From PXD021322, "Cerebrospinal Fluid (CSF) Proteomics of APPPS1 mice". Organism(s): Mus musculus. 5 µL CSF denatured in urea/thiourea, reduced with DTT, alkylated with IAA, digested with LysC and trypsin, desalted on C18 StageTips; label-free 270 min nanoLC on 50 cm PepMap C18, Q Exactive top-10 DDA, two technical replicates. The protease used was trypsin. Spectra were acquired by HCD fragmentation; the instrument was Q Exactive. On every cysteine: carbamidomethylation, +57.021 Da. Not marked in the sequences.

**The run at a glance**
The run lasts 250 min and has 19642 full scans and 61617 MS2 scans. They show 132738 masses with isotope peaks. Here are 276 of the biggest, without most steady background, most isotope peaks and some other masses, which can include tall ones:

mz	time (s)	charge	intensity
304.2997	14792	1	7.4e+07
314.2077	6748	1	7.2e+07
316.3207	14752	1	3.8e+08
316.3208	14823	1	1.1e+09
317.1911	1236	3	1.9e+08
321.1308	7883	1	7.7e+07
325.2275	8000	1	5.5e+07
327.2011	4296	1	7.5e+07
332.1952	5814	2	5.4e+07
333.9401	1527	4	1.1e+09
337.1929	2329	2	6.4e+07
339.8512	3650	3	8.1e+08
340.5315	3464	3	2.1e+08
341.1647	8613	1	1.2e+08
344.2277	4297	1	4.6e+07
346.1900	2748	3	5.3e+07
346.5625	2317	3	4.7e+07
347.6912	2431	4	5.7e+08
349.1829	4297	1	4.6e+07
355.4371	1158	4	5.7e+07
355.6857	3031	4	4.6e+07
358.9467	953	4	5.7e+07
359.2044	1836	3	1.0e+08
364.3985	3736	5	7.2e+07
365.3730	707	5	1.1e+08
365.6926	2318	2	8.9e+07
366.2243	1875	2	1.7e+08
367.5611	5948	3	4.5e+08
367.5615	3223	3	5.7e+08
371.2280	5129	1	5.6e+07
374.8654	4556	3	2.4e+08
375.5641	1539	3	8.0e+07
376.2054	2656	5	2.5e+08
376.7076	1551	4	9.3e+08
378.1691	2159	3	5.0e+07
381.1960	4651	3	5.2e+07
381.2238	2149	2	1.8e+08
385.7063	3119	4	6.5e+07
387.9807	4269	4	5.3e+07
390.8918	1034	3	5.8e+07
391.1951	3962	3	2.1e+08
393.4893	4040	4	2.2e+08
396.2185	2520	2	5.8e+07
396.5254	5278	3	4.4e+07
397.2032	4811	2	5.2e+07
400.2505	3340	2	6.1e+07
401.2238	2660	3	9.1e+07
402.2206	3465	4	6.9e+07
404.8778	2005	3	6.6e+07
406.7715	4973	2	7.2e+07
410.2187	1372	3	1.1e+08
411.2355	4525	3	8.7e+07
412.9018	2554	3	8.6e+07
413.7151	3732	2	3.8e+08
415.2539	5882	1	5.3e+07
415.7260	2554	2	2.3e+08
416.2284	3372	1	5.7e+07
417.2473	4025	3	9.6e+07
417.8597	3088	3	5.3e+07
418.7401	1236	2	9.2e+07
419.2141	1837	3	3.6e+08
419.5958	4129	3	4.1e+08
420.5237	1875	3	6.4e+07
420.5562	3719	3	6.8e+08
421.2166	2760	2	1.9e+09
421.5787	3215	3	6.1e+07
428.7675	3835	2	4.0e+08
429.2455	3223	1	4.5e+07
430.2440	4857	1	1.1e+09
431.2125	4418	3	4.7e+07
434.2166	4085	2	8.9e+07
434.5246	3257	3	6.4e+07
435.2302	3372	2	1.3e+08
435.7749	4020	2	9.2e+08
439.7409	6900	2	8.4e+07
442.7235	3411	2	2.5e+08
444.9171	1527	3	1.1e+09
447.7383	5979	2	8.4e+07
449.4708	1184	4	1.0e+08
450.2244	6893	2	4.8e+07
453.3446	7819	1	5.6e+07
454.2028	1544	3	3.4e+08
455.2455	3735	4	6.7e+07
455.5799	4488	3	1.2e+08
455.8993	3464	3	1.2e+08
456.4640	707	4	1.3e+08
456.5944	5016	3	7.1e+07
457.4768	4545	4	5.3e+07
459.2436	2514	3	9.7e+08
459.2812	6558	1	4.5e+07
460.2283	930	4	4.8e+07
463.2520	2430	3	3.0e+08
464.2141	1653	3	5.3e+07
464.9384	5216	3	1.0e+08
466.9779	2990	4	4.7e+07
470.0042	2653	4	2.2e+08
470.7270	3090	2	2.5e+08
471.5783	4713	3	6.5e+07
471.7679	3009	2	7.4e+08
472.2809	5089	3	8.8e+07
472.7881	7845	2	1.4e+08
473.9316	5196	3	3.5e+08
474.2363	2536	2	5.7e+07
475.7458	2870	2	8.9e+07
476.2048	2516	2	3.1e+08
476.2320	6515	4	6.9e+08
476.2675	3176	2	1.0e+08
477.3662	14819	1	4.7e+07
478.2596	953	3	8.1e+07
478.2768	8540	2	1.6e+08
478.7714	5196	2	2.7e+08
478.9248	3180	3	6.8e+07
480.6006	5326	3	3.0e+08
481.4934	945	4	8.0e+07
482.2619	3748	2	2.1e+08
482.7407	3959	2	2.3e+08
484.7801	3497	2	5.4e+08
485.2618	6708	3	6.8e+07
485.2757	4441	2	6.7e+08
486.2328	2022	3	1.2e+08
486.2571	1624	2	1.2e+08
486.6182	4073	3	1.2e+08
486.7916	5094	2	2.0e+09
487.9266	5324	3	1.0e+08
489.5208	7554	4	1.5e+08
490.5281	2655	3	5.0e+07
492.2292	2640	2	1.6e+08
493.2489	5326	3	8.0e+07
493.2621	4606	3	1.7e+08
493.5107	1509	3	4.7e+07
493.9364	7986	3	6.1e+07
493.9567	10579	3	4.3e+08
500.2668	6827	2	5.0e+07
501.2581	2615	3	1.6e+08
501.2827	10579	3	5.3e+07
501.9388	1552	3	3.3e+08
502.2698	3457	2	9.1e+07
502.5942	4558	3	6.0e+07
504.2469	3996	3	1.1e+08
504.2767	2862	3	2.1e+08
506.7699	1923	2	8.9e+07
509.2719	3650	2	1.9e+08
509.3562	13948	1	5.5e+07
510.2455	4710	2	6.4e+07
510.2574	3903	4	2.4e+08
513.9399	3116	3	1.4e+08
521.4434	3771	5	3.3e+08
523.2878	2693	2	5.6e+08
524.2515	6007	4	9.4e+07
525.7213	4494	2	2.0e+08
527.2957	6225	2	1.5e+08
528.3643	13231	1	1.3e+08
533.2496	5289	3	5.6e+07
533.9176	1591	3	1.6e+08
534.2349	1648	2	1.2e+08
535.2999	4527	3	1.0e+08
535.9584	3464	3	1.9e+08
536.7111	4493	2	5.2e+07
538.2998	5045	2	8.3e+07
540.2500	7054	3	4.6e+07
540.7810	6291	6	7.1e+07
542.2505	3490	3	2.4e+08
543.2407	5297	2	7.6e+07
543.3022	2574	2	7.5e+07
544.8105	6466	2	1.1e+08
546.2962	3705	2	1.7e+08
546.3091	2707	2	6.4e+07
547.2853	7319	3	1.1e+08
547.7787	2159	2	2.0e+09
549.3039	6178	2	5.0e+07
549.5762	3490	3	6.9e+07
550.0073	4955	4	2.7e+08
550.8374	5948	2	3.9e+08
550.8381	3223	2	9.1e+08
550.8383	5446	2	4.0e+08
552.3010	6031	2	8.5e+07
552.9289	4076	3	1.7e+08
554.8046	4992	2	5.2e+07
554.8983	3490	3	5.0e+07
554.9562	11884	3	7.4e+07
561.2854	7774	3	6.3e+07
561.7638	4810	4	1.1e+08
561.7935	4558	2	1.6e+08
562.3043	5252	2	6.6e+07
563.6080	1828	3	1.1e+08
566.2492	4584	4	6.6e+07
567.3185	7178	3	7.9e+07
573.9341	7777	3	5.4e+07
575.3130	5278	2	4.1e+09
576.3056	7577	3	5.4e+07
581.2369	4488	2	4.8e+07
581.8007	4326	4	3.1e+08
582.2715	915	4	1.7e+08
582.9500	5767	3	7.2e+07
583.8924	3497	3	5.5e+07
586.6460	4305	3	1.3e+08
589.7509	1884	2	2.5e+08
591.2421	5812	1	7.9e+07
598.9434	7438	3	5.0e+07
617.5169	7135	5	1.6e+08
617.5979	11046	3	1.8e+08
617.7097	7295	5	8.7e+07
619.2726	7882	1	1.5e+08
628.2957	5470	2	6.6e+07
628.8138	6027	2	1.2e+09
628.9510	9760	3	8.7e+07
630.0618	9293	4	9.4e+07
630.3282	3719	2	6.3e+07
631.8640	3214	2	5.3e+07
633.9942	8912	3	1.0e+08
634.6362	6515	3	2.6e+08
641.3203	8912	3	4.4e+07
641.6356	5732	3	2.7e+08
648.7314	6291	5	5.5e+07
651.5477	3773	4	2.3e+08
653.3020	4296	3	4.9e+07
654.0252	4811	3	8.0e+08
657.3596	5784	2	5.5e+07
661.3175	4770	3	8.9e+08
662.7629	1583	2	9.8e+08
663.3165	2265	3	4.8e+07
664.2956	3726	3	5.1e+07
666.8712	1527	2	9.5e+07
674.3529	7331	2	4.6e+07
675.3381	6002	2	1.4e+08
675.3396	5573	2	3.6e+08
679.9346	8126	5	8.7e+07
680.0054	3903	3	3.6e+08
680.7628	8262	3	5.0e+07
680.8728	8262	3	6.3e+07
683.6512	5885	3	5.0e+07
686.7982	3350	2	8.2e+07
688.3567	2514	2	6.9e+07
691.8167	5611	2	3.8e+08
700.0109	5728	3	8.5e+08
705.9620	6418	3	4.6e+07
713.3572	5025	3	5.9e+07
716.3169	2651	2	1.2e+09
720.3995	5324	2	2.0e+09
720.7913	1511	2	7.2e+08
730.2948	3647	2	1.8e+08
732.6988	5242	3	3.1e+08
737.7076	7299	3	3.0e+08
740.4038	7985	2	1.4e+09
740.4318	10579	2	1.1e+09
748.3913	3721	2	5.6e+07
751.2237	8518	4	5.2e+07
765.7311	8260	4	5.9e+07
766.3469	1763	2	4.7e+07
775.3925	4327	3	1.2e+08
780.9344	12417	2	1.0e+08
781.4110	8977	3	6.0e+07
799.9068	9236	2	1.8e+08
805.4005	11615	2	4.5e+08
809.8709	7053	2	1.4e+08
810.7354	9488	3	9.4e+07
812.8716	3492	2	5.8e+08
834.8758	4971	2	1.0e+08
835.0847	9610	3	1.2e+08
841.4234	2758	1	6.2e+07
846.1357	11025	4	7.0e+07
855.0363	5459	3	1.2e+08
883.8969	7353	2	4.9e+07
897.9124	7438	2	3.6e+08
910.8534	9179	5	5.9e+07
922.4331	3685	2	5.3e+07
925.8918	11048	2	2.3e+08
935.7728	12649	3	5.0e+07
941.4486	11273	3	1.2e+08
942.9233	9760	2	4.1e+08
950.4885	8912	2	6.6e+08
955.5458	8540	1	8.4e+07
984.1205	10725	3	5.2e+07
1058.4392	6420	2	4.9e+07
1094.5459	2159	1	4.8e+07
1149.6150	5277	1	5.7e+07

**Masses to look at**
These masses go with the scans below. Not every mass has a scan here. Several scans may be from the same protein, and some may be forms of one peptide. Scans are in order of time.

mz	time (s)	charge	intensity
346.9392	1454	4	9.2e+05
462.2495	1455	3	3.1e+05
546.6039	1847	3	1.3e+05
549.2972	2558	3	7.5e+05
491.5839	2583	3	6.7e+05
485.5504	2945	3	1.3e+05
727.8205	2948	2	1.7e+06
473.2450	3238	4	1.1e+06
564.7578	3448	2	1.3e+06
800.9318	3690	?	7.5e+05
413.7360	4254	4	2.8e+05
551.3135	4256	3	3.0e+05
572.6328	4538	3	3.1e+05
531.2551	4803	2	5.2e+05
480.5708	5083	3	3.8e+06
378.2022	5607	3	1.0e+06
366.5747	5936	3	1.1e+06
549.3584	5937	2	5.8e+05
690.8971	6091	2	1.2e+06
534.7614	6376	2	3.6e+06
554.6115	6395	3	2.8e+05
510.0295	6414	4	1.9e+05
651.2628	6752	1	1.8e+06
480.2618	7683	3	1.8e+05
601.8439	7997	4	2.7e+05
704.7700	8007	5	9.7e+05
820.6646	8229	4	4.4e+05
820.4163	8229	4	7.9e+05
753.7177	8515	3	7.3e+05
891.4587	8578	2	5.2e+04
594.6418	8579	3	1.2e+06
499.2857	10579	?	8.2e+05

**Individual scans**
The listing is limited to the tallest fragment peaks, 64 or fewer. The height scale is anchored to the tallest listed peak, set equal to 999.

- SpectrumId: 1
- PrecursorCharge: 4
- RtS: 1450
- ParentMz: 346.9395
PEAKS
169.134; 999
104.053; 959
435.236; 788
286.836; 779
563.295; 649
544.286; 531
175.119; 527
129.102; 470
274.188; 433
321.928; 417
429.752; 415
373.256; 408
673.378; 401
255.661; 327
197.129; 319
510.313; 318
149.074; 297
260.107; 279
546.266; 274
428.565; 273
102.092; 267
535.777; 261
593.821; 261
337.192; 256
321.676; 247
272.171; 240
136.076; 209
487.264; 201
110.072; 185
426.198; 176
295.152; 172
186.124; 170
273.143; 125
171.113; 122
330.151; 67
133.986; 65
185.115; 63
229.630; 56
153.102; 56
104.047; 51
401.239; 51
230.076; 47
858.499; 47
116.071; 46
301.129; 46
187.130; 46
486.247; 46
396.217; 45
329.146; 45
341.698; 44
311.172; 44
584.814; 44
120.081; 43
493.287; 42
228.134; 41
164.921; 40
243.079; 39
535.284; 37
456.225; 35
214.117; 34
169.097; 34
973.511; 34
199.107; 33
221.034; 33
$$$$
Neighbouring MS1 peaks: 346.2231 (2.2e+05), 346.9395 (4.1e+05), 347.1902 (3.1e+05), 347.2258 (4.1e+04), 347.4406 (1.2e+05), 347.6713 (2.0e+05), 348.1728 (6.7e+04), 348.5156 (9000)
Peaks accounted for: y1 +R at 175.119 | y2 +V at 274.188 | y3 +V at 373.256 | y3^2 at 187.130 | y4 +H at 510.313 | y4^2 at 255.661 | y5 +Y at 673.378 | y5^2 at 337.192 | y6^2 +K at 401.239 | y7 +G at 858.499 | y7^2 at 429.752 | y7^3 at 286.836 | y8 +D at 973.511 | y8^2 at 487.264 | y9^2 +N at 544.286 | y10^2 +V at 593.821 | y10^3 at 396.217 | y11^3 +P at 428.565 | y11^4 at 321.676 | b2 +TP at 199.107 | y4-NH3 at 493.287 | y9-H2O^2 at 535.284 | y9-NH3^2 at 535.777 | y10-H2O^2 at 584.814 | a2 at 171.113 | int. PV-CO at 169.134 | int. GK at 186.124 | int. PV at 197.129 | int. VN at 214.117 | int. ND at 230.076 | int. YH at 301.129 | int. PVN at 311.172 | int. VND at 329.146 | int. PVND at 426.198 | int. GKYH at 486.247 | H immonium at 110.072 | Y immonium at 136.076
Best candidate: TPVNDGKYHVVR (prob. 0.99)
From: Neurexin-3 (Nrxn3, Q6P9K9)

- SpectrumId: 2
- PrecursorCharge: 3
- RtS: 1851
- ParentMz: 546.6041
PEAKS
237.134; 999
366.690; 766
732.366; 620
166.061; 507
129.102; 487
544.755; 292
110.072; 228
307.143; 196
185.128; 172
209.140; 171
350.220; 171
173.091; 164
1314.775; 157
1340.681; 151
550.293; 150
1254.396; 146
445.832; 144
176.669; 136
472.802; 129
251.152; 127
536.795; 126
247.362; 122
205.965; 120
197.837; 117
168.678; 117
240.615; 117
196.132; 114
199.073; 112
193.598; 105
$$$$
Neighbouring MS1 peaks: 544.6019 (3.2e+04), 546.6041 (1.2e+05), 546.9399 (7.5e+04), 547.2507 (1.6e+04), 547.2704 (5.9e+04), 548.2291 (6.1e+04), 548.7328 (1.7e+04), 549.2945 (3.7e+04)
Peaks accounted for: y2 +CK at 307.143 | y6 at 732.366 | y6^2 at 366.690 | y10^2 at 544.755 | b2 +VH at 237.134 | b3 +L at 350.220 | b5 +AE at 550.293 | y1-H2O at 129.102 | a2 at 209.140 | int. LA at 185.128 | int. HL at 251.152 | H immonium at 110.072
Best candidate: VHLAEPSGDPAKECK (prob. 0.90)
From: 14 kDa phosphohistidine phosphatase (Phpt1, Q9DAK9)

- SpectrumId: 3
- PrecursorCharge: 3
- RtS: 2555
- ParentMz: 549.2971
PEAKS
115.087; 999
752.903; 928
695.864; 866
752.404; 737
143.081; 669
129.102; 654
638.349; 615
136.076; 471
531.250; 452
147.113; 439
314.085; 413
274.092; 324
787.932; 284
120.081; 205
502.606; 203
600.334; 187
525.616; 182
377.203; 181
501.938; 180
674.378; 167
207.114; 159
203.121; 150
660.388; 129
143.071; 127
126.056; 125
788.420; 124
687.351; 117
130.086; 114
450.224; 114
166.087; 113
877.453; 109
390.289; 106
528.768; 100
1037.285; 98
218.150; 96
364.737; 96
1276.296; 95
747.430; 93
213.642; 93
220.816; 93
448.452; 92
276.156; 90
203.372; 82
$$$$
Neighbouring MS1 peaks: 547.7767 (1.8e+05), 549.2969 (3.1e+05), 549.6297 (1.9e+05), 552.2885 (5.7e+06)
Peaks accounted for: y1 +K at 147.113 | y2 +E at 276.156 | y3 +T at 377.203 | y6 +AVL at 660.388 | y11^2 at 638.349 | y12^2 +D at 695.864 | y13^2 +L at 752.404 | y13^3 at 501.938 | y14^3 +A at 525.616 | b2 +AA at 143.081 | y1-H2O at 129.102 | y1-NH3 at 130.086 | y12-NH3^2 at 687.351 | a2 at 115.087 | y13^2 13C at 752.903
Best candidate: AALDSRKEDAVLTEK (prob. 0.99)
From: Sulfhydryl oxidase 1 (Qsox1, Q8BND5)

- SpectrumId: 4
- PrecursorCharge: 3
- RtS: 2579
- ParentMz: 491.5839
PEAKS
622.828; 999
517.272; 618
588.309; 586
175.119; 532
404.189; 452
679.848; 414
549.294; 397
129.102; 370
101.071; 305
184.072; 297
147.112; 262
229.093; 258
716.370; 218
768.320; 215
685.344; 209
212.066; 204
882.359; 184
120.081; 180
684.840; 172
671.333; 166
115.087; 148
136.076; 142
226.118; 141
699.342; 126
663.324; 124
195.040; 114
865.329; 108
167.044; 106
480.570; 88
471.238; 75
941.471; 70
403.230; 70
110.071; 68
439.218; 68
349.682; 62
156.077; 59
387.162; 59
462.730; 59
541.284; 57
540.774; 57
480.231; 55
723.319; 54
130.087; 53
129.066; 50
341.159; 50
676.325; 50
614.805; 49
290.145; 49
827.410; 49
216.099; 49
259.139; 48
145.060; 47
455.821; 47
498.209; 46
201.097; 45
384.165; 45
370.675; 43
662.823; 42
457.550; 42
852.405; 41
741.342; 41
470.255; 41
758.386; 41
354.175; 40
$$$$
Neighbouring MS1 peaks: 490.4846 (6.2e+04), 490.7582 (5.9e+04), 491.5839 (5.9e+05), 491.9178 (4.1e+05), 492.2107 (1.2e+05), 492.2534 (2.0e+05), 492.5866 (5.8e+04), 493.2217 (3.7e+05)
Peaks accounted for: y1 +R at 175.119 | y2 +D at 290.145 | y3 +N at 404.189 | y4 +L at 517.272 | y4^2 at 259.139 | y5 +A at 588.309 | y6 +Q at 716.370 | y8 +PQ at 941.471 | y8^2 at 471.238 | y9^2 +R at 549.294 | y10^2 +F at 622.828 | y11^2 +N at 679.848 | b2 +NN at 229.093 | y3-NH3 at 387.162 | y6-NH3 at 699.342 | y6-H2O^2 at 349.682 | y8-NH3^2 at 462.730 | y11-NH3^2 at 671.333 | b2-NH3 at 212.066 | b6-NH3^2 at 370.675 | a2 at 201.097 | int. PQ at 226.118 | int. PQQ at 354.175 | Q immonium at 101.071 | F immonium at 120.081
Best candidate: NNFRPQQALNDR (prob. 0.99)
From: Receptor-type tyrosine-protein phosphatase gamma (Ptprg, Q05909)

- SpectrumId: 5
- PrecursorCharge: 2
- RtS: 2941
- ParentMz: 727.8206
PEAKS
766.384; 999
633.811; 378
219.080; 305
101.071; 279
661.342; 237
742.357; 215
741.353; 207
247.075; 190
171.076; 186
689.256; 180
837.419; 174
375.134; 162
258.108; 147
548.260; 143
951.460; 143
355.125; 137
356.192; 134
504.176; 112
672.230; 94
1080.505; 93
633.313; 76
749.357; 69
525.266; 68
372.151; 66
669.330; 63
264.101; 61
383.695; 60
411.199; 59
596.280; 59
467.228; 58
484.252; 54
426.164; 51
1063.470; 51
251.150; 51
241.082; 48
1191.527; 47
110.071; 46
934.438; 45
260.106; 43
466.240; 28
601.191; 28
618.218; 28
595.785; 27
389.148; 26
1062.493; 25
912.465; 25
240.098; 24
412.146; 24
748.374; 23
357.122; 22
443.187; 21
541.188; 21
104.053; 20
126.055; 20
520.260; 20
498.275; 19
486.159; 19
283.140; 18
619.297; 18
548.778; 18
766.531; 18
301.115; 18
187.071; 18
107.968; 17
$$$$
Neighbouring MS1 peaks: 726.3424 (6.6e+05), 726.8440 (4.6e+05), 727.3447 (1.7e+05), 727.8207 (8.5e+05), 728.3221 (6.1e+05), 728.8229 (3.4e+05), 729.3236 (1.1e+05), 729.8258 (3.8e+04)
Peaks accounted for: y3 +HLS at 356.192 | y4 +Q at 484.252 | y6 +GQ at 669.330 | y7 +P at 766.384 | y7^2 at 383.695 | y8 +A at 837.419 | y9 +N at 951.460 | y10 +E at 1080.505 | b2 +DM at 247.075 | b3 +Q at 375.134 | b4 +E at 504.176 | b5 +N at 618.218 | b6 +A at 689.256 | y4-H2O at 466.240 | y4-NH3 at 467.228 | y7-H2O at 748.374 | y7-NH3 at 749.357 | y9-NH3 at 934.438 | y10-H2O at 1062.493 | y10-NH3 at 1063.470 | y11-NH3 at 1191.527 | y11-H2O^2 at 595.785 | b3-H2O at 357.122 | b4-H2O at 486.159 | b5-NH3 at 601.191 | b6-NH3 at 672.230 | a2 at 219.080 | int. QE-H2O at 240.098 | int. HL at 251.150 | int. QE at 258.108 | int. MQ at 260.106 | int. NAP at 283.140 | int. QEN at 372.151 | int. MQE at 389.148 | int. PGQQ at 411.199 | int. QENA at 443.187 | int. PGQQH at 548.260 | int. PGQQHL at 661.342 | Q immonium at 101.071 | M immonium at 104.053 | H immonium at 110.071
Best candidate: DMQENAPGQQHLS (prob. 0.99)
From: Sulfhydryl oxidase 1 (Qsox1, Q8BND5)

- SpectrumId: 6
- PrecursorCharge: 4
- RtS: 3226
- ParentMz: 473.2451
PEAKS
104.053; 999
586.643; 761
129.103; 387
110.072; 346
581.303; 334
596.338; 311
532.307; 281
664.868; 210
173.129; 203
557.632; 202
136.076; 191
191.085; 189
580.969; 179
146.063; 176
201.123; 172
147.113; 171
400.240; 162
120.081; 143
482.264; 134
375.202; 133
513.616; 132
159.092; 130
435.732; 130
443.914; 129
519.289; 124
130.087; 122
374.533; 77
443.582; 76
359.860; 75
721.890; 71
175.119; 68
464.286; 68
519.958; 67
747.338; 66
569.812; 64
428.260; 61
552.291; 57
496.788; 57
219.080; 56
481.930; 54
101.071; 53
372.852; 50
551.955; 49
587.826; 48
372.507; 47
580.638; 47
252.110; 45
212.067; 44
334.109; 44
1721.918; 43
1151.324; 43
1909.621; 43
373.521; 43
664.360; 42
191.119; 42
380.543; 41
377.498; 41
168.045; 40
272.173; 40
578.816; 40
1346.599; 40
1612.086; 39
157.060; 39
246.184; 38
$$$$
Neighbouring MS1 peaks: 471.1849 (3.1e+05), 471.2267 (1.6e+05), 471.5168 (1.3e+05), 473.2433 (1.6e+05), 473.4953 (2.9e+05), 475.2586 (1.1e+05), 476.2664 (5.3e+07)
Peaks accounted for: y1 +R at 175.119 | y2 +P at 272.173 | y7^2 at 428.260 | y8^2 +H at 496.788 | y9^2 +A at 532.307 | y10^2 +Q at 596.338 | y11^2 +H at 664.868 | y11^3 at 443.582 | y12^2 +N at 721.890 | y13^3 +L at 519.289 | y14^3 +D at 557.632 | y15^3 +S at 586.643 | b2 +MS at 219.080 | b3 +D at 334.109 | y10-NH3^2 at 587.826 | a2 at 191.085 | int. LS-CO at 173.129 | int. LS at 201.123 | int. NH at 252.110 | Q immonium at 101.071 | M immonium at 104.053 | H immonium at 110.072 | y11^3 13C at 443.914
Best candidate: MSDLNHQAHNLLSRPR isolated at M+1 (prob. 0.99)
From: Lysosomal alpha-mannosidase (Man2b1, O09159)

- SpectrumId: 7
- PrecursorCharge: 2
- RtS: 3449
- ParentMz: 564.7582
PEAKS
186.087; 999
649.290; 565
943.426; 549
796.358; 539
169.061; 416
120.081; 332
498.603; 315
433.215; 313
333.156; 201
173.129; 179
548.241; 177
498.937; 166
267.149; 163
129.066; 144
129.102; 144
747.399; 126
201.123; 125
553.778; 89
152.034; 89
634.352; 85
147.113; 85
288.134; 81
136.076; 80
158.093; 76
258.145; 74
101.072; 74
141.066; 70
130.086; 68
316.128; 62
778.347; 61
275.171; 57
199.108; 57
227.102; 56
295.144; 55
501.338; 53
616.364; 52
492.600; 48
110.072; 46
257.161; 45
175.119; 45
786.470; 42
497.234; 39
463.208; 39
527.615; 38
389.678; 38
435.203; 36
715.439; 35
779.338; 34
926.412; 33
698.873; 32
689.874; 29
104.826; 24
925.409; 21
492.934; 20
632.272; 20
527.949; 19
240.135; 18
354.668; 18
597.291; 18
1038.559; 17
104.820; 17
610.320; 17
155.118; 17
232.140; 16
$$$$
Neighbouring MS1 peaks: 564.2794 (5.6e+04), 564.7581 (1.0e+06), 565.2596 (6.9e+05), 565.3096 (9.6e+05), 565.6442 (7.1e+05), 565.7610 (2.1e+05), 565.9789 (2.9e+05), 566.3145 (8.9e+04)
Peaks accounted for: y1 +R at 175.119 | y2 +G at 232.140 | y4 +SN at 433.215 | y5 +D at 548.241 | y6 +T at 649.290 | y7 +F at 796.358 | y8 +F at 943.426 | b2 +GQ at 186.087 | b3 +F at 333.156 | y7-H2O at 778.347 | y7-NH3 at 779.338 | y7-H2O^2 at 389.678 | y8-H2O at 925.409 | y8-H2O^2 at 463.208 | b2-NH3 at 169.061 | b3-NH3 at 316.128 | a2 at 158.093 | int. FF-CO at 267.149 | int. FF at 295.144 | Q immonium at 101.072 | F immonium at 120.081
Best candidate: GQFFTDSNGR (prob. 0.99)
From: Lysosomal alpha-mannosidase (Man2b1, O09159)

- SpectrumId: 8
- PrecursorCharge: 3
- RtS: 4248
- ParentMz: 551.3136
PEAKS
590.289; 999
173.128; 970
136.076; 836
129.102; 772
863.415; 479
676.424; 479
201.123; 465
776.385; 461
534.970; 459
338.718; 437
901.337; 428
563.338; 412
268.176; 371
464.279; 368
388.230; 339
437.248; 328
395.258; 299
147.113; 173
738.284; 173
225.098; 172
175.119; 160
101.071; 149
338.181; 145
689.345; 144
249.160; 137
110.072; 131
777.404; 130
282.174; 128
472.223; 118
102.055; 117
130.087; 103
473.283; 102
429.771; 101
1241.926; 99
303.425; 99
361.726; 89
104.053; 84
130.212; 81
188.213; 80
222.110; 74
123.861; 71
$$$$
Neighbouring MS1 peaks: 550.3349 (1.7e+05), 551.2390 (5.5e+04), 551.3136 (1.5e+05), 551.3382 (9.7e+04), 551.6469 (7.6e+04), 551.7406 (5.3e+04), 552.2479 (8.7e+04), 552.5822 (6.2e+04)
Peaks accounted for: y1 +R at 175.119 | y4 +AAA at 388.230 | y6 +SD at 590.289 | y7 +V at 689.345 | y8 +S at 776.385 | y9 +S at 863.415 | b4 at 464.279 | b5 +V at 563.338 | b5^2 at 282.174 | b6 +L at 676.424 | b6^2 at 338.718 | b7^2 +L at 395.258 | b8-H2O^2 at 429.771 | b9-H2O^2 at 473.283 | int. LS-CO at 173.128 | int. LS at 201.123 | H immonium at 110.072
Best candidate: GRHLVLLSSVSDAAAR (prob. 0.99)
From: Lysosomal alpha-mannosidase (Man2b1, O09159)

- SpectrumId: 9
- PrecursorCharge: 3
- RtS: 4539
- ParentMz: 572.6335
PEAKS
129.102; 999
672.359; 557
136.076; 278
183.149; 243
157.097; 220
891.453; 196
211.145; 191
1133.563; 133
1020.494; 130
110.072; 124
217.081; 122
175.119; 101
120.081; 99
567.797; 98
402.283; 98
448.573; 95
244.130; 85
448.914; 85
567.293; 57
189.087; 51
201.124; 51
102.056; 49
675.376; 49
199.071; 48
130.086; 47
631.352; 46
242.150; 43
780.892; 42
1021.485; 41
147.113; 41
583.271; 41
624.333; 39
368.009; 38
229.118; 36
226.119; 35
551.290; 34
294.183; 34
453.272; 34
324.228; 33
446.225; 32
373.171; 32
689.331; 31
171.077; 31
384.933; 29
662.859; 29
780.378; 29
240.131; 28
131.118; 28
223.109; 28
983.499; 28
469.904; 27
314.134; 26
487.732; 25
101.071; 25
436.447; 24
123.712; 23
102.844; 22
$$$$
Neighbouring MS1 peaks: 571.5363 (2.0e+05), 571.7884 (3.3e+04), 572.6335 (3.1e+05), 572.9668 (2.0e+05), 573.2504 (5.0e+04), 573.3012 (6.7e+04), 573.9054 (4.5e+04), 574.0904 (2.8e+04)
Peaks accounted for: y1 +R at 175.119 | y3 +KV at 402.283 | y6 +TGD at 675.376 | y8 +TD at 891.453 | y8^2 at 446.225 | y9 +E at 1020.494 | y10 +L at 1133.563 | y10^2 at 567.293 | y12^2 +PL at 672.359 | b2 +GV at 157.097 | b3 +S at 244.130 | b4 +E at 373.171 | b3-H2O at 226.119 | a2 at 129.102 | int. PL-CO at 183.149 | int. SE-CO at 189.087 | int. SE-H2O at 199.071 | int. PL at 211.145 | int. SE at 217.081 | int. SEP at 314.134 | int. PLL at 324.228 | int. EPLL at 453.272 | E immonium at 102.056
Best candidate: GVSEPLLETDTGDKVR (prob. 0.99)
From: Lysosomal alpha-mannosidase (Man2b1, O09159)

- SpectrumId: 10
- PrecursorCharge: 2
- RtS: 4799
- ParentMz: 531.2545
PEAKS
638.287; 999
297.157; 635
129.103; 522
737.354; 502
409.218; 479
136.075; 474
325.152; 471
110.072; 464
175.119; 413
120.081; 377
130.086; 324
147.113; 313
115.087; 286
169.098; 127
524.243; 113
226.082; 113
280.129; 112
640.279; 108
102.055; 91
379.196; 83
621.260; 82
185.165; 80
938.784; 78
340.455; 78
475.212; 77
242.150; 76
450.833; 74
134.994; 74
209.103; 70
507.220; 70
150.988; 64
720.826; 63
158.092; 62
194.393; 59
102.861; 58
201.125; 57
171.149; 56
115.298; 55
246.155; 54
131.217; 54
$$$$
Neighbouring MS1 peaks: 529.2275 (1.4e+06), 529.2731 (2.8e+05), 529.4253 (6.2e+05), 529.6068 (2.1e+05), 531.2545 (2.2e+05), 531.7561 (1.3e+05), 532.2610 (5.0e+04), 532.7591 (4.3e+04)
Peaks accounted for: y1 +R at 175.119 | y2 +A at 246.155 | y3 +Y at 409.218 | y4 +D at 524.243 | y5 +N at 638.287 | y6 +V at 737.354 | b2 +[Gln->pyro-Glu]-QN at 226.082 | b3 +V at 325.152 | y1-NH3 at 158.092 | y4-NH3 at 507.220 | y5-NH3 at 621.260 | a3 at 297.157 | Y immonium at 136.075
Best candidate: [Gln->pyro-Glu]-QNVVNDYAR (prob. 0.99)
From: Lysosomal alpha-mannosidase (Man2b1, O09159)

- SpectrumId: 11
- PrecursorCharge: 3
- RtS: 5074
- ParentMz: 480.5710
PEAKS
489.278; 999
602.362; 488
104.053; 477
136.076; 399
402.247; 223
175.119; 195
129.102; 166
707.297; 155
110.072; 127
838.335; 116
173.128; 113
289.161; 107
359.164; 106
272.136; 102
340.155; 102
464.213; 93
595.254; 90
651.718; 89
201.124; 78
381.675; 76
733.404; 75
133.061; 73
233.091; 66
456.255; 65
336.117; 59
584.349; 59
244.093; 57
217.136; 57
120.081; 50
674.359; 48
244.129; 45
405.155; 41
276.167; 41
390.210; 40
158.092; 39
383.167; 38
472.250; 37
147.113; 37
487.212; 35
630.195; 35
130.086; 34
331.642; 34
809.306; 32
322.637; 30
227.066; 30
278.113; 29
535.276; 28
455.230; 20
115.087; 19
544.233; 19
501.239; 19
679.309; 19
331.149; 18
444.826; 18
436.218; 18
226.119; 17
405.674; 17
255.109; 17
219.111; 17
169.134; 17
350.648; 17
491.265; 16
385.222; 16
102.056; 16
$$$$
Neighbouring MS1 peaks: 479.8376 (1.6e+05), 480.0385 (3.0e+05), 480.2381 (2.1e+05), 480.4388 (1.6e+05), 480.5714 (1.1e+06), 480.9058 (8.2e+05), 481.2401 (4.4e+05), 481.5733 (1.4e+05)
Peaks accounted for: y1 +R at 175.119 | y2 +N at 289.161 | y3 +L at 402.247 | y4 +S at 489.278 | y5 +L at 602.362 | y6 +M at 733.404 | b2 +DQ at 244.093 | b4 +KD at 487.212 | b5 +G at 544.233 | b6 +Y at 707.297 | b7 +M at 838.335 | y1-NH3 at 158.092 | y2-NH3 at 272.136 | y3-NH3 at 385.222 | y4-NH3 at 472.250 | y5-H2O at 584.349 | b2-NH3 at 227.066 | a6 at 679.309 | int. LS-CO at 173.128 | int. LS at 201.124 | int. KD at 244.129 | int. DGY at 336.117 | int. KDGY at 464.213 | M immonium at 104.053 | Y immonium at 136.076
Best candidate: DQKDGYMLSLNR (prob. 0.99)
From: Fetuin-B (Fetub, Q9QXC1)

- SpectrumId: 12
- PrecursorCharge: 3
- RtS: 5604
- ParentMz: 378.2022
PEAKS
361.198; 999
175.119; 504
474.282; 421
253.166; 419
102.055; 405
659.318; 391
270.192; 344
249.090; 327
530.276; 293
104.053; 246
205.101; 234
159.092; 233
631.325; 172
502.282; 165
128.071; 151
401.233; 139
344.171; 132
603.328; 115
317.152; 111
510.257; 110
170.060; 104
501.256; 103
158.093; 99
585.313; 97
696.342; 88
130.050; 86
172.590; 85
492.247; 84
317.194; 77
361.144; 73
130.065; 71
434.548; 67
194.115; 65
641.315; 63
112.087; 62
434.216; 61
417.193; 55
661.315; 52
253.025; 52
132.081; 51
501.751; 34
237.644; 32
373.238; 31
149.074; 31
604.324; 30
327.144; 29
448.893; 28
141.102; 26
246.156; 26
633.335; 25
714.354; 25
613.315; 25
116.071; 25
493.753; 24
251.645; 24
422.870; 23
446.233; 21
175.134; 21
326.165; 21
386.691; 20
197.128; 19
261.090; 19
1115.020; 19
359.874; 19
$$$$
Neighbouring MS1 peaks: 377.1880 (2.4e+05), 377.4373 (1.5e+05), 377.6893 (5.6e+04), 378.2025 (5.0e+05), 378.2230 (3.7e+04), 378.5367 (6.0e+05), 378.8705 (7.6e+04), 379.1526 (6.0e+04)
Peaks accounted for: y1 +R at 175.119 | y2 +W at 361.198 | y3 +L at 474.282 | y3^2 at 237.644 | y4 +E at 603.328 | y7^2 +RME at 510.257 | b2 +LR at 270.192 | b3 +M at 401.233 | b4 +E at 530.276 | b5 +E at 659.318 | y1-NH3 at 158.093 | y2-NH3 at 344.171 | y2-NH3^2 at 172.590 | y4-H2O at 585.313 | y5-H2O at 714.354 | y7-H2O^2 at 501.256 | b2-NH3 at 253.166 | a3 at 373.238 | a4 at 502.282 | a5 at 631.325 | int. ME at 261.090 | int. RME at 417.193 | E immonium at 102.055 | M immonium at 104.053 | R-NH3 immonium at 112.087 | W immonium at 159.092
Best candidate: LRMEELWR (prob. 0.99)
From: Lysosomal alpha-mannosidase (Man2b1, O09159)

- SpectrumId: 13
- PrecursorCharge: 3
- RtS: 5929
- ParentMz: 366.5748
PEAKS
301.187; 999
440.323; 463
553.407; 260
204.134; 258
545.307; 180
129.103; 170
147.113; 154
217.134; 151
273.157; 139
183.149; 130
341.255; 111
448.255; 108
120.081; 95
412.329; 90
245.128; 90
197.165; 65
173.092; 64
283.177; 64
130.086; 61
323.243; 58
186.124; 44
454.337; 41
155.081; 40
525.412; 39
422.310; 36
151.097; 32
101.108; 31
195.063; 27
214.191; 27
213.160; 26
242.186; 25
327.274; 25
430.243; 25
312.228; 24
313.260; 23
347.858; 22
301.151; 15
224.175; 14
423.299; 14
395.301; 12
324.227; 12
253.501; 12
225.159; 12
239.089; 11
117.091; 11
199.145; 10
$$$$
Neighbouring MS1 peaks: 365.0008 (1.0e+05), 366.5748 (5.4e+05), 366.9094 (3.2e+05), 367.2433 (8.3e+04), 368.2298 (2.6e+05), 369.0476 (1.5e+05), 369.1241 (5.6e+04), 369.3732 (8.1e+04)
Peaks accounted for: y1 +K at 147.113 | y2 +G at 204.134 | y3 +P at 301.187 | y3^2 at 151.097 | y4 +F at 448.255 | y5 +P at 545.307 | y5^2 at 273.157 | b2 +KL at 242.186 | b3 +V at 341.255 | b4 +V at 440.323 | b5 +L at 553.407 | y1-H2O at 129.103 | y1-NH3 at 130.086 | y2-H2O at 186.124 | y3-H2O at 283.177 | y4-H2O at 430.243 | b2-H2O at 224.175 | b2-NH3 at 225.159 | b3-H2O at 323.243 | b3-NH3 at 324.227 | b4-H2O at 422.310 | b4-NH3 at 423.299 | a1 at 101.108 | a2 at 214.191 | a3 at 313.260 | a4 at 412.329 | a5 at 525.412 | int. PG at 155.081 | int. VV at 199.145 | int. LV at 213.160 | int. PF-CO at 217.134 | int. PF at 245.128 | int. LVV at 312.228 | F immonium at 120.081
Best candidate: KLVVLPFPGK (prob. 0.99)
From: Fetuin-B (Fetub, Q9QXC1)

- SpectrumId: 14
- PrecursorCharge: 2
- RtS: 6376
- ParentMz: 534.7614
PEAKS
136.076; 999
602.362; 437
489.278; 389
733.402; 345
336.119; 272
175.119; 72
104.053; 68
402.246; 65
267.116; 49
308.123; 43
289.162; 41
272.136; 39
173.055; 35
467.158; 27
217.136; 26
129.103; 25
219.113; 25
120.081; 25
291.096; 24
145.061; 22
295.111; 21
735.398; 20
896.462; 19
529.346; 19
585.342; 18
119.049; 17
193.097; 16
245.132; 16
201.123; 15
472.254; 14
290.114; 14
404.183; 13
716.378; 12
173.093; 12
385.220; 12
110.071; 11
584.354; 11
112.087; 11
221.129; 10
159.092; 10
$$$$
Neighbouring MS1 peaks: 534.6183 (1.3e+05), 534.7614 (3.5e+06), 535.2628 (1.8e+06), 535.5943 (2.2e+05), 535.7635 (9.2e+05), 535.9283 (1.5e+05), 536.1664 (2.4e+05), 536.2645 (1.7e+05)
Compared with scan 11, the neutral mass is about 371.18 Da lighter. The peaks in common include that scan's y1, y2, y3, y4, y5 and y6. Shifted by that mass: scan 11's b5 to 173.055 (b2 here), b6 to 336.119 (b3 here), b7 to 467.158 (b4 here).
Peaks accounted for: y1 +R at 175.119 | y2 +N at 289.162 | y3 +L at 402.246 | y4 +S at 489.278 | y5 +L at 602.362 | y6 +M at 733.402 | y7 +Y at 896.462 | b2 +DG at 173.055 | b3 +Y at 336.119 | b4 +M at 467.158 | y2-NH3 at 272.136 | y3-NH3 at 385.220 | y4-NH3 at 472.254 | y5-H2O at 584.354 | y6-NH3 at 716.378 | a2 at 145.061 | a3 at 308.123 | int. LS at 201.123 | int. ML-CO at 217.136 | int. ML at 245.132 | int. YM-CO at 267.116 | int. YM at 295.111 | M immonium at 104.053 | R-NH3 immonium at 112.087 | Y immonium at 136.076
Best candidate: DGYMLSLNR (prob. 0.99)
From: Fetuin-B (Fetub, Q9QXC1)

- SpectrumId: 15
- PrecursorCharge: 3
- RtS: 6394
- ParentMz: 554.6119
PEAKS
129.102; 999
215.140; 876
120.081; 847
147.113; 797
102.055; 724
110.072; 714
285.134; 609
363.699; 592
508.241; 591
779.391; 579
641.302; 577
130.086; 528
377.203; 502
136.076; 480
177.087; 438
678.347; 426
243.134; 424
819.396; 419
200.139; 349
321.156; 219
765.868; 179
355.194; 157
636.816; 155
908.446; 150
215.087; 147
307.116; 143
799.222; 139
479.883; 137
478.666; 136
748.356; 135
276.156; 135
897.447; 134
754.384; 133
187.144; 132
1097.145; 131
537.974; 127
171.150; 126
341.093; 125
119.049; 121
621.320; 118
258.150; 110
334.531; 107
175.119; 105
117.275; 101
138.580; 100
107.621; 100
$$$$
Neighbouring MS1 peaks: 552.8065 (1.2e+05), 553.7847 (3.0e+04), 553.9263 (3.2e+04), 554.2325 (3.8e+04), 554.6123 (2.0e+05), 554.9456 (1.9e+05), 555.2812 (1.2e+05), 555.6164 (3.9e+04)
Peaks accounted for: y1 +K at 147.113 | y2 +E at 276.156 | y2^2 at 138.580 | y3 +T at 377.203 | y4 +M at 508.241 | y5 +I at 621.320 | y6 +G at 678.347 | y7 +T at 779.391 | y8 +E at 908.446 | y11^2 +HNI at 636.816 | b2 +LE at 243.134 | b5 +FHN at 641.302 | b5^2 at 321.156 | b6 +I at 754.384 | y1-H2O at 129.102 | y1-NH3 at 130.086 | y13-H2O^2 at 765.868 | a2 at 215.140 | int. FH at 285.134 | E immonium at 102.055 | H immonium at 110.072 | F immonium at 120.081
Best candidate: LEFHNIETGIMTEK (prob. 0.99)
From: Neurexin-3 (Nrxn3, Q6P9K9)

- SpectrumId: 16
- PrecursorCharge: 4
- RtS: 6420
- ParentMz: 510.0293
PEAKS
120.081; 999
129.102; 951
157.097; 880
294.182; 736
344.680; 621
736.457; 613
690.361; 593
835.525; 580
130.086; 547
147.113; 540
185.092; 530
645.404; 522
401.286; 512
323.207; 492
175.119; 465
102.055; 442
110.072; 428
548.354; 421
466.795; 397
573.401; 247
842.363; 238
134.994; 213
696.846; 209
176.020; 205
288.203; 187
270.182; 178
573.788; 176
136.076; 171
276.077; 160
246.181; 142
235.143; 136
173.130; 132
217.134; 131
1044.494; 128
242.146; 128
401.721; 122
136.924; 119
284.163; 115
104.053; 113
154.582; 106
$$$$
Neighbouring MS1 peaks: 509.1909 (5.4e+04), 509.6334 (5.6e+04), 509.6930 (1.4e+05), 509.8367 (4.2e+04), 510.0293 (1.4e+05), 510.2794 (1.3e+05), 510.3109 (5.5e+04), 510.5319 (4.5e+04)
Peaks accounted for: y1 +R at 175.119 | y2 +L at 288.203 | y3 +I at 401.286 | y4 +F at 548.354 | y5 +P at 645.404 | y5^2 at 323.207 | b2 +GV at 157.097 | b12^2 at 696.846 | b10-H2O^2 at 573.788 | a2 at 129.102 | E immonium at 102.055 | H immonium at 110.072 | F immonium at 120.081
Best candidate: GVVHHEKETFLDPFILR (prob. 0.90)
From: Receptor-type tyrosine-protein phosphatase gamma (Ptprg, Q05909)

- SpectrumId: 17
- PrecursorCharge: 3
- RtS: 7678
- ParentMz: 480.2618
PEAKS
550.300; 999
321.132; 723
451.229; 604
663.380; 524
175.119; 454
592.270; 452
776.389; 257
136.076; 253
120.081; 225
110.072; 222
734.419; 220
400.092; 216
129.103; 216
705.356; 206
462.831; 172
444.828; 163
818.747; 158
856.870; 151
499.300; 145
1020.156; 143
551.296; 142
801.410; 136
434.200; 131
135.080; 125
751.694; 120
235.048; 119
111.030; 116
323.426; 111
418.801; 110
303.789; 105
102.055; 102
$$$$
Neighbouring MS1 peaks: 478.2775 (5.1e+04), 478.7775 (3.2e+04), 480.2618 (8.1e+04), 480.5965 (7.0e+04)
Peaks accounted for: y1 +R at 175.119 | y3 +FE at 451.229 | y4 +V at 550.300 | y5 +L at 663.380 | y6 +A at 734.419 | b5 at 592.270 | b6 +L at 705.356 | b7 +A at 776.389 | y3-NH3 at 434.200 | E immonium at 102.055 | F immonium at 120.081 | Y immonium at 136.076
Best candidate: NKADYLALVFER (prob. 0.99)
From: Sulfhydryl oxidase 1 (Qsox1, Q8BND5)

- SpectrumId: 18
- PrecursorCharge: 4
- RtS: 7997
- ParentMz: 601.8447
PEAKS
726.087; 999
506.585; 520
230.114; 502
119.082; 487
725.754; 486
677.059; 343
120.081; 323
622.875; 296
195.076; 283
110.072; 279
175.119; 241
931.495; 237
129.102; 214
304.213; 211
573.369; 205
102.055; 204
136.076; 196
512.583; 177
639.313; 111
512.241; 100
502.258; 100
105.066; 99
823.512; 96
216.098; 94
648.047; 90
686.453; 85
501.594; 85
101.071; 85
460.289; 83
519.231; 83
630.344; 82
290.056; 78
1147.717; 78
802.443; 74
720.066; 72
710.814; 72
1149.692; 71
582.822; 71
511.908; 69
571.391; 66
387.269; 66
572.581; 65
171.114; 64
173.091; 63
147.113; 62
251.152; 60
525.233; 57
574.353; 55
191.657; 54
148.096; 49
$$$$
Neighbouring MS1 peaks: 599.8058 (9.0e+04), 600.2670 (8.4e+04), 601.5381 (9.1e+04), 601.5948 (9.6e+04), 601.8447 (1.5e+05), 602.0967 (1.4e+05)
Peaks accounted for: y1 +R at 175.119 | y4 +TLA at 460.289 | y5 +L at 573.369 | y6 +L at 686.453 | y7 +H at 823.512 | y10 +PQV at 1147.717 | y10^2 at 574.353 | y11^2 +P at 622.875 | y19^3 at 725.754 | b2 +TQ at 230.114 | Q immonium at 101.071 | E immonium at 102.055 | H immonium at 110.072 | F immonium at 120.081 | y19^3 13C at 726.087
Best candidate: TQFSGLRQELPPQVHLLTLAR (prob. 0.90)
From: Lysosomal alpha-mannosidase (Man2b1, O09159)

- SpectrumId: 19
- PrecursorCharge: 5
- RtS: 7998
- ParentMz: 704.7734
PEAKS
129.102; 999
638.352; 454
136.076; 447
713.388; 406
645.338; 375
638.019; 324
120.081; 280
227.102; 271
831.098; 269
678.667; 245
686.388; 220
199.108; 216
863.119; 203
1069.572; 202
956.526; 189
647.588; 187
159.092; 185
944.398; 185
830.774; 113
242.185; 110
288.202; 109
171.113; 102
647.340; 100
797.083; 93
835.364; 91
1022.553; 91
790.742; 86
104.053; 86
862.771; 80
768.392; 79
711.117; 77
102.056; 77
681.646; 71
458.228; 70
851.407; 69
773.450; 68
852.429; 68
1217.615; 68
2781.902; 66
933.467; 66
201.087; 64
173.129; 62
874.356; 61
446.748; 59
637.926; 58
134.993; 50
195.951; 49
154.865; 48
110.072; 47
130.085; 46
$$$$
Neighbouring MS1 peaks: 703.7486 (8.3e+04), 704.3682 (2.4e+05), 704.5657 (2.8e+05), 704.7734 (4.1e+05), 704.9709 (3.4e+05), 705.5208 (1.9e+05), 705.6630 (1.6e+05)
Peaks accounted for: y2 +IR at 288.202 | y5 +PME at 645.338 | y12^2 at 686.388 | y17^2 at 956.526 | y17^3 at 638.019 | y19^2 +PE at 1069.572 | y19^3 at 713.388 | y23^3 at 862.771 | b2 +LK at 242.185 | b11 at 1217.615 | b8-NH3^2 at 458.228 | int. PSKLDP at 638.352 | E immonium at 102.056 | M immonium at 104.053 | Y immonium at 136.076 | W immonium at 159.092
Best candidate: LKWMTNTGPTSYPEPSKLDPTSVTLKPMEIR isolated at M+2 (prob. 0.60) or LKWM[Oxidation]TNTGPTSFPEPSKLDPTSVTLKPMEIR isolated at M+2 (prob. 0.25)
From: Lysosomal alpha-mannosidase (Man2b1, O09159), if the peptide is right

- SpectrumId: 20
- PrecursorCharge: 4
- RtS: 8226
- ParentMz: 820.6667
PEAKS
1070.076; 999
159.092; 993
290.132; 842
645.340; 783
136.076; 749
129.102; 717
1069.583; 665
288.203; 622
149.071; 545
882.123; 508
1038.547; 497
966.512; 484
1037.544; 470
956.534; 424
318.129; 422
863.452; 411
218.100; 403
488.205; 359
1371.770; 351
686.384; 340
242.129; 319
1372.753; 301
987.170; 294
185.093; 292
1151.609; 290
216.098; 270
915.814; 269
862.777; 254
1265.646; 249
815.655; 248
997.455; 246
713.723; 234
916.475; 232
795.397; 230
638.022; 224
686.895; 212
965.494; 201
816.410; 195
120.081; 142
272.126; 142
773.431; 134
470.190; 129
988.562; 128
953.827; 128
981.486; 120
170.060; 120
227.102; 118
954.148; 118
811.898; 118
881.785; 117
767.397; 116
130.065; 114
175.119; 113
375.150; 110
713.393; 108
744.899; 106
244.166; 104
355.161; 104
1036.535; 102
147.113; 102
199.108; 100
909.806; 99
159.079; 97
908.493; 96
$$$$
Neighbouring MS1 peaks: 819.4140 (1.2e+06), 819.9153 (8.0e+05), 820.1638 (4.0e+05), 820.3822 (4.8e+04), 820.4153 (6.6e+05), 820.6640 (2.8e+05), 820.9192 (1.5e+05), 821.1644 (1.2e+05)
Peaks accounted for: y1 +R at 175.119 | y2 +I at 288.203 | y5 +PME at 645.340 | y6 +K at 773.431 | y12 at 1371.770 | y12^2 at 686.384 | y17^2 at 956.534 | y17^3 at 638.022 | y19^2 +PE at 1069.583 | y19^3 at 713.393 | y23^3 at 862.777 | y24^3 +G at 881.785 | y27^3 +TNT at 987.170 | b2 +WM at 318.129 | b26^3 at 954.148 | a2 at 290.132 | prec-NH3^4 at 815.655 | int. PS at 185.093 | int. PT at 199.108 | int. TN at 216.098 | int. PE at 227.102 | Y immonium at 136.076 | W immonium at 159.092 | y19^3 13C at 713.723 | y24^3 13C at 882.123 | y19^2 13C at 1070.076
Best candidate: WMTNTGPTSYPEPSKLDPTSVTLKPMEIR isolated at M+3 (prob. 0.85)
From: Lysosomal alpha-mannosidase (Man2b1, O09159)

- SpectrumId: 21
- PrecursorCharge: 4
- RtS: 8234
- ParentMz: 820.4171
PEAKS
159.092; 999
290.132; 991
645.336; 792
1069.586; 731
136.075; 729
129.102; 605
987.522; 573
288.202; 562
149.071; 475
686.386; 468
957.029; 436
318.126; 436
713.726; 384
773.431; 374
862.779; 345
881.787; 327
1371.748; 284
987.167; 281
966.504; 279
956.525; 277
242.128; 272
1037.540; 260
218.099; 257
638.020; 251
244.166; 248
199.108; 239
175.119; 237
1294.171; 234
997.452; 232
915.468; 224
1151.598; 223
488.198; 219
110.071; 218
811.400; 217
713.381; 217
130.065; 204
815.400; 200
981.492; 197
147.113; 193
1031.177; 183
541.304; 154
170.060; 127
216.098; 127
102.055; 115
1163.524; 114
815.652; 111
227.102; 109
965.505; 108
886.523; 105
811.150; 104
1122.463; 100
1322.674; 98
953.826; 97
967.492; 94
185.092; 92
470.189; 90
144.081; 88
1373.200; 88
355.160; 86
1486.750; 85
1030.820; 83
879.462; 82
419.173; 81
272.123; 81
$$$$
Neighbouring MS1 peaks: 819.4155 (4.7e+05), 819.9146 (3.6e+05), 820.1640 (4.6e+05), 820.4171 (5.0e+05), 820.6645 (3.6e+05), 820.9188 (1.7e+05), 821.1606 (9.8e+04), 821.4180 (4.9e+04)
Peaks accounted for: y1 +R at 175.119 | y2 +I at 288.202 | y5 +PME at 645.336 | y6 +K at 773.431 | y7 +L at 886.523 | y12 at 1371.748 | y12^2 at 686.386 | y17^2 at 956.525 | y17^3 at 638.020 | y19^2 +PE at 1069.586 | y19^3 at 713.381 | y23^3 at 862.779 | y24^3 +G at 881.787 | y25^3 +T at 915.468 | y27^3 +TN at 987.167 | b2 +WM at 318.126 | b3 +T at 419.173 | b10-NH3 at 1122.463 | a2 at 290.132 | prec-H2O^4 at 815.400 | prec-NH3^4 at 815.652 | int. PS at 185.092 | int. PT at 199.108 | int. TN at 216.098 | int. PE at 227.102 | E immonium at 102.055 | Y immonium at 136.075 | W immonium at 159.092 | y17^2 13C at 957.029
Best candidate: WMTNTGPTSYPEPSKLDPTSVTLKPMEIR isolated at M+2 (prob. 0.85)
From: Lysosomal alpha-mannosidase (Man2b1, O09159)

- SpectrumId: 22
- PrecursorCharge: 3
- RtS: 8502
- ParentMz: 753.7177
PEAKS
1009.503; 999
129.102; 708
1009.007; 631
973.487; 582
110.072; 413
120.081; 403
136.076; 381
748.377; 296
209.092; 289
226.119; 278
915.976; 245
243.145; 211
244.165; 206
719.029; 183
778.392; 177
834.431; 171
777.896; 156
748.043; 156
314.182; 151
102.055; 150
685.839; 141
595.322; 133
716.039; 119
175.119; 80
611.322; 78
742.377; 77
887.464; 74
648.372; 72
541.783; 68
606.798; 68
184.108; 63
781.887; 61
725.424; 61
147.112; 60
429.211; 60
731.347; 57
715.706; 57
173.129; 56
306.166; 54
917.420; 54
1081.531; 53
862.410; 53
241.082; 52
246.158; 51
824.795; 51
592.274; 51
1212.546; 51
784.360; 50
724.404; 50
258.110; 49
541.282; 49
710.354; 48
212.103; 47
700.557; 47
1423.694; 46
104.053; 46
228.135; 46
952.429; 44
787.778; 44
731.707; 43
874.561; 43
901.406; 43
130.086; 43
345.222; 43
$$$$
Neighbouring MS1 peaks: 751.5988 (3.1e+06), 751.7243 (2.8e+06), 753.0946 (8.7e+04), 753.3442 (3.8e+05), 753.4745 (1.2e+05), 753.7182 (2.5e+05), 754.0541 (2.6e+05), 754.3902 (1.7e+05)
Peaks accounted for: y1 +R at 175.119 | y3 +LG at 345.222 | y5 +SY at 595.322 | y6 +D at 710.354 | y11^2 at 685.839 | y12^2 +L at 742.377 | y13^2 +A at 777.896 | y14^2 +L at 834.431 | y15^2 +Y at 915.976 | y16^2 +D at 973.487 | y17^2 +A at 1009.007 | y18^3 +K at 715.706 | b2 +NK at 243.145 | b3 +A at 314.182 | b4 +D at 429.211 | b5 +Y at 592.274 | b2-NH3 at 226.119 | prec-NH3^3 at 748.043 | E immonium at 102.055 | F immonium at 120.081 | Y immonium at 136.076 | y18^3 13C at 716.039 | prec-NH3^3 13C at 748.377 | y13^2 13C at 778.392 | y17^2 13C at 1009.503
Best candidate: NKADYLALVFEREDSYLGR (prob. 0.99)
From: Sulfhydryl oxidase 1 (Qsox1, Q8BND5)

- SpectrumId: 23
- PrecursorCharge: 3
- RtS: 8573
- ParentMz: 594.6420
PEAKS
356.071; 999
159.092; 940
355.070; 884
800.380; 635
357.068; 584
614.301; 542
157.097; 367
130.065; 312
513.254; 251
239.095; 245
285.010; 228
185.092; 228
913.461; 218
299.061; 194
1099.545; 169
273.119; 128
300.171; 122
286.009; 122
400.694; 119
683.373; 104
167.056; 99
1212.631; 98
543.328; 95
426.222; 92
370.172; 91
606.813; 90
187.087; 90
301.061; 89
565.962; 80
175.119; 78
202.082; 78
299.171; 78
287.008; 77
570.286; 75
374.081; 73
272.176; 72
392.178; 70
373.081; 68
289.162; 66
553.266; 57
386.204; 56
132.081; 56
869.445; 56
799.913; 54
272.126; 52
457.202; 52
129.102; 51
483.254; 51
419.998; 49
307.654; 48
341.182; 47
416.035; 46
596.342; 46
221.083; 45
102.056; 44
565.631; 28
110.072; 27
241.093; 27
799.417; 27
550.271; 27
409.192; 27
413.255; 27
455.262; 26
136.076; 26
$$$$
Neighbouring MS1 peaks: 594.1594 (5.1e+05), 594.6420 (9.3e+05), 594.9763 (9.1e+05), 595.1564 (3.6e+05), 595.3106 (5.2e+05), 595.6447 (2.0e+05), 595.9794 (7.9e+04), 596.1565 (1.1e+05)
Peaks accounted for: y1 +R at 175.119 | y2 +N at 289.162 | y3 +H at 426.222 | y4 +S at 513.254 | y5 +T at 614.301 | y5^2 at 307.654 | y6 +W at 800.380 | y6^2 at 400.694 | y7 +L at 913.461 | y8 +W at 1099.545 | y8^2 at 550.271 | y9 +L at 1212.631 | y9^2 at 606.813 | y13^2 at 799.417 | y14^3 +P at 565.631 | b2 +SP at 185.092 | b3 +S at 272.126 | b5 +NA at 457.202 | b6 +I at 570.286 | b7 +L at 683.373 | b8 +W at 869.445 | y3-NH3 at 409.192 | y6-NH3^2 at 392.178 | b6-NH3 at 553.266 | a2 at 157.097 | int. SN at 202.082 | int. LW-CO at 272.176 | int. SNA at 273.119 | int. NAI at 299.171 | int. LW at 300.171 | int. PSNA at 370.172 | int. SNAI at 386.204 | int. ILW at 413.255 | int. PSNAI at 483.254 | int. PSNAIL at 596.342 | H immonium at 110.072 | W immonium at 159.092
Best candidate: SPSNAILWLWTSHNR (prob. 0.99)
From: Sulfhydryl oxidase 1 (Qsox1, Q8BND5)

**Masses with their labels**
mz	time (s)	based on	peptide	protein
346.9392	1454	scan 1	TPVNDGKYHVVR	Nrxn3
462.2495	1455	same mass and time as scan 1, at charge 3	TPVNDGKYHVVR	Nrxn3
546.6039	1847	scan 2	VHLAEPSGDPAKECK	Phpt1
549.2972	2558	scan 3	AALDSRKEDAVLTEK	Qsox1
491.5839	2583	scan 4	NNFRPQQALNDR	Ptprg
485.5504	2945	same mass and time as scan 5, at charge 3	DMQENAPGQQHLS	Qsox1
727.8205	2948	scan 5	DMQENAPGQQHLS	Qsox1
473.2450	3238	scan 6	MSDLNHQAHNLLSRPR isolated at M+1	Man2b1
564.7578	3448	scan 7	GQFFTDSNGR	Man2b1
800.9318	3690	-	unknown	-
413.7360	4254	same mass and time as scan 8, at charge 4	GRHLVLLSSVSDAAAR	Man2b1
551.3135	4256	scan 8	GRHLVLLSSVSDAAAR	Man2b1
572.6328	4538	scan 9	GVSEPLLETDTGDKVR	Man2b1
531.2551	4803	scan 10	[Gln->pyro-Glu]-QNVVNDYAR	Man2b1
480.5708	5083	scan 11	DQKDGYMLSLNR	Fetub
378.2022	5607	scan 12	LRMEELWR	Man2b1
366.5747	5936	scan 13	KLVVLPFPGK	Fetub
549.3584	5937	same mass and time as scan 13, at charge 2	KLVVLPFPGK	Fetub
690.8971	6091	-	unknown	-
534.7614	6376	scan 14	DGYMLSLNR	Fetub
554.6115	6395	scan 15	LEFHNIETGIMTEK	Nrxn3
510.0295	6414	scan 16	GVVHHEKETFLDPFILR	Ptprg
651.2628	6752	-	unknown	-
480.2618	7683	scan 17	NKADYLALVFER	Qsox1
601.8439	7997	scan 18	TQFSGLRQELPPQVHLLTLAR	Man2b1
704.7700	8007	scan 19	LKWMTNTGPTSYPEPSKLDPTSVTLKPMEIR isolated at M+2 (uncertain)	Man2b1, if the peptide is right
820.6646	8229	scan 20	WMTNTGPTSYPEPSKLDPTSVTLKPMEIR isolated at M+3	Man2b1
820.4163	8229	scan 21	WMTNTGPTSYPEPSKLDPTSVTLKPMEIR isolated at M+2	Man2b1
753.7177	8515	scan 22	NKADYLALVFEREDSYLGR	Qsox1
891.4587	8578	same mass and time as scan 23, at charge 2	SPSNAILWLWTSHNR	Qsox1
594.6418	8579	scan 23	SPSNAILWLWTSHNR	Qsox1
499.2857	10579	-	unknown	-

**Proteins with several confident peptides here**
- Scans 1 and 15: 2 peptides of Neurexin-3 (Nrxn3, Q6P9K9). These scans cover residues 808-821 and 1171-1182 of its 1571 residues.
- Scans 3, 5, 17, 22 and 23: 5 peptides of Sulfhydryl oxidase 1 (Qsox1, Q8BND5). These scans cover residues 186-204, 376-390, 472-486 and 636-648 of its 748 residues.
- Scans 4 and 16: 2 peptides of Receptor-type tyrosine-protein phosphatase gamma (Ptprg, Q05909). These scans cover residues 223-239 and 304-315 of its 1442 residues.
- Scans 6, 7, 8, 9, 10, 12, 18, 20 and 21: 8 peptides of Lysosomal alpha-mannosidase (Man2b1, O09159). These scans cover residues 233-240, 455-463, 583-598, 742-751, 825-856, 888-908 and 971-999 of its 1013 residues. Scan 19 may belong here too.
- Scans 11, 13 and 14: 3 peptides of Fetuin-B (Fetub, Q9QXC1). These scans cover residues 58-69 and 358-367 of its 388 residues.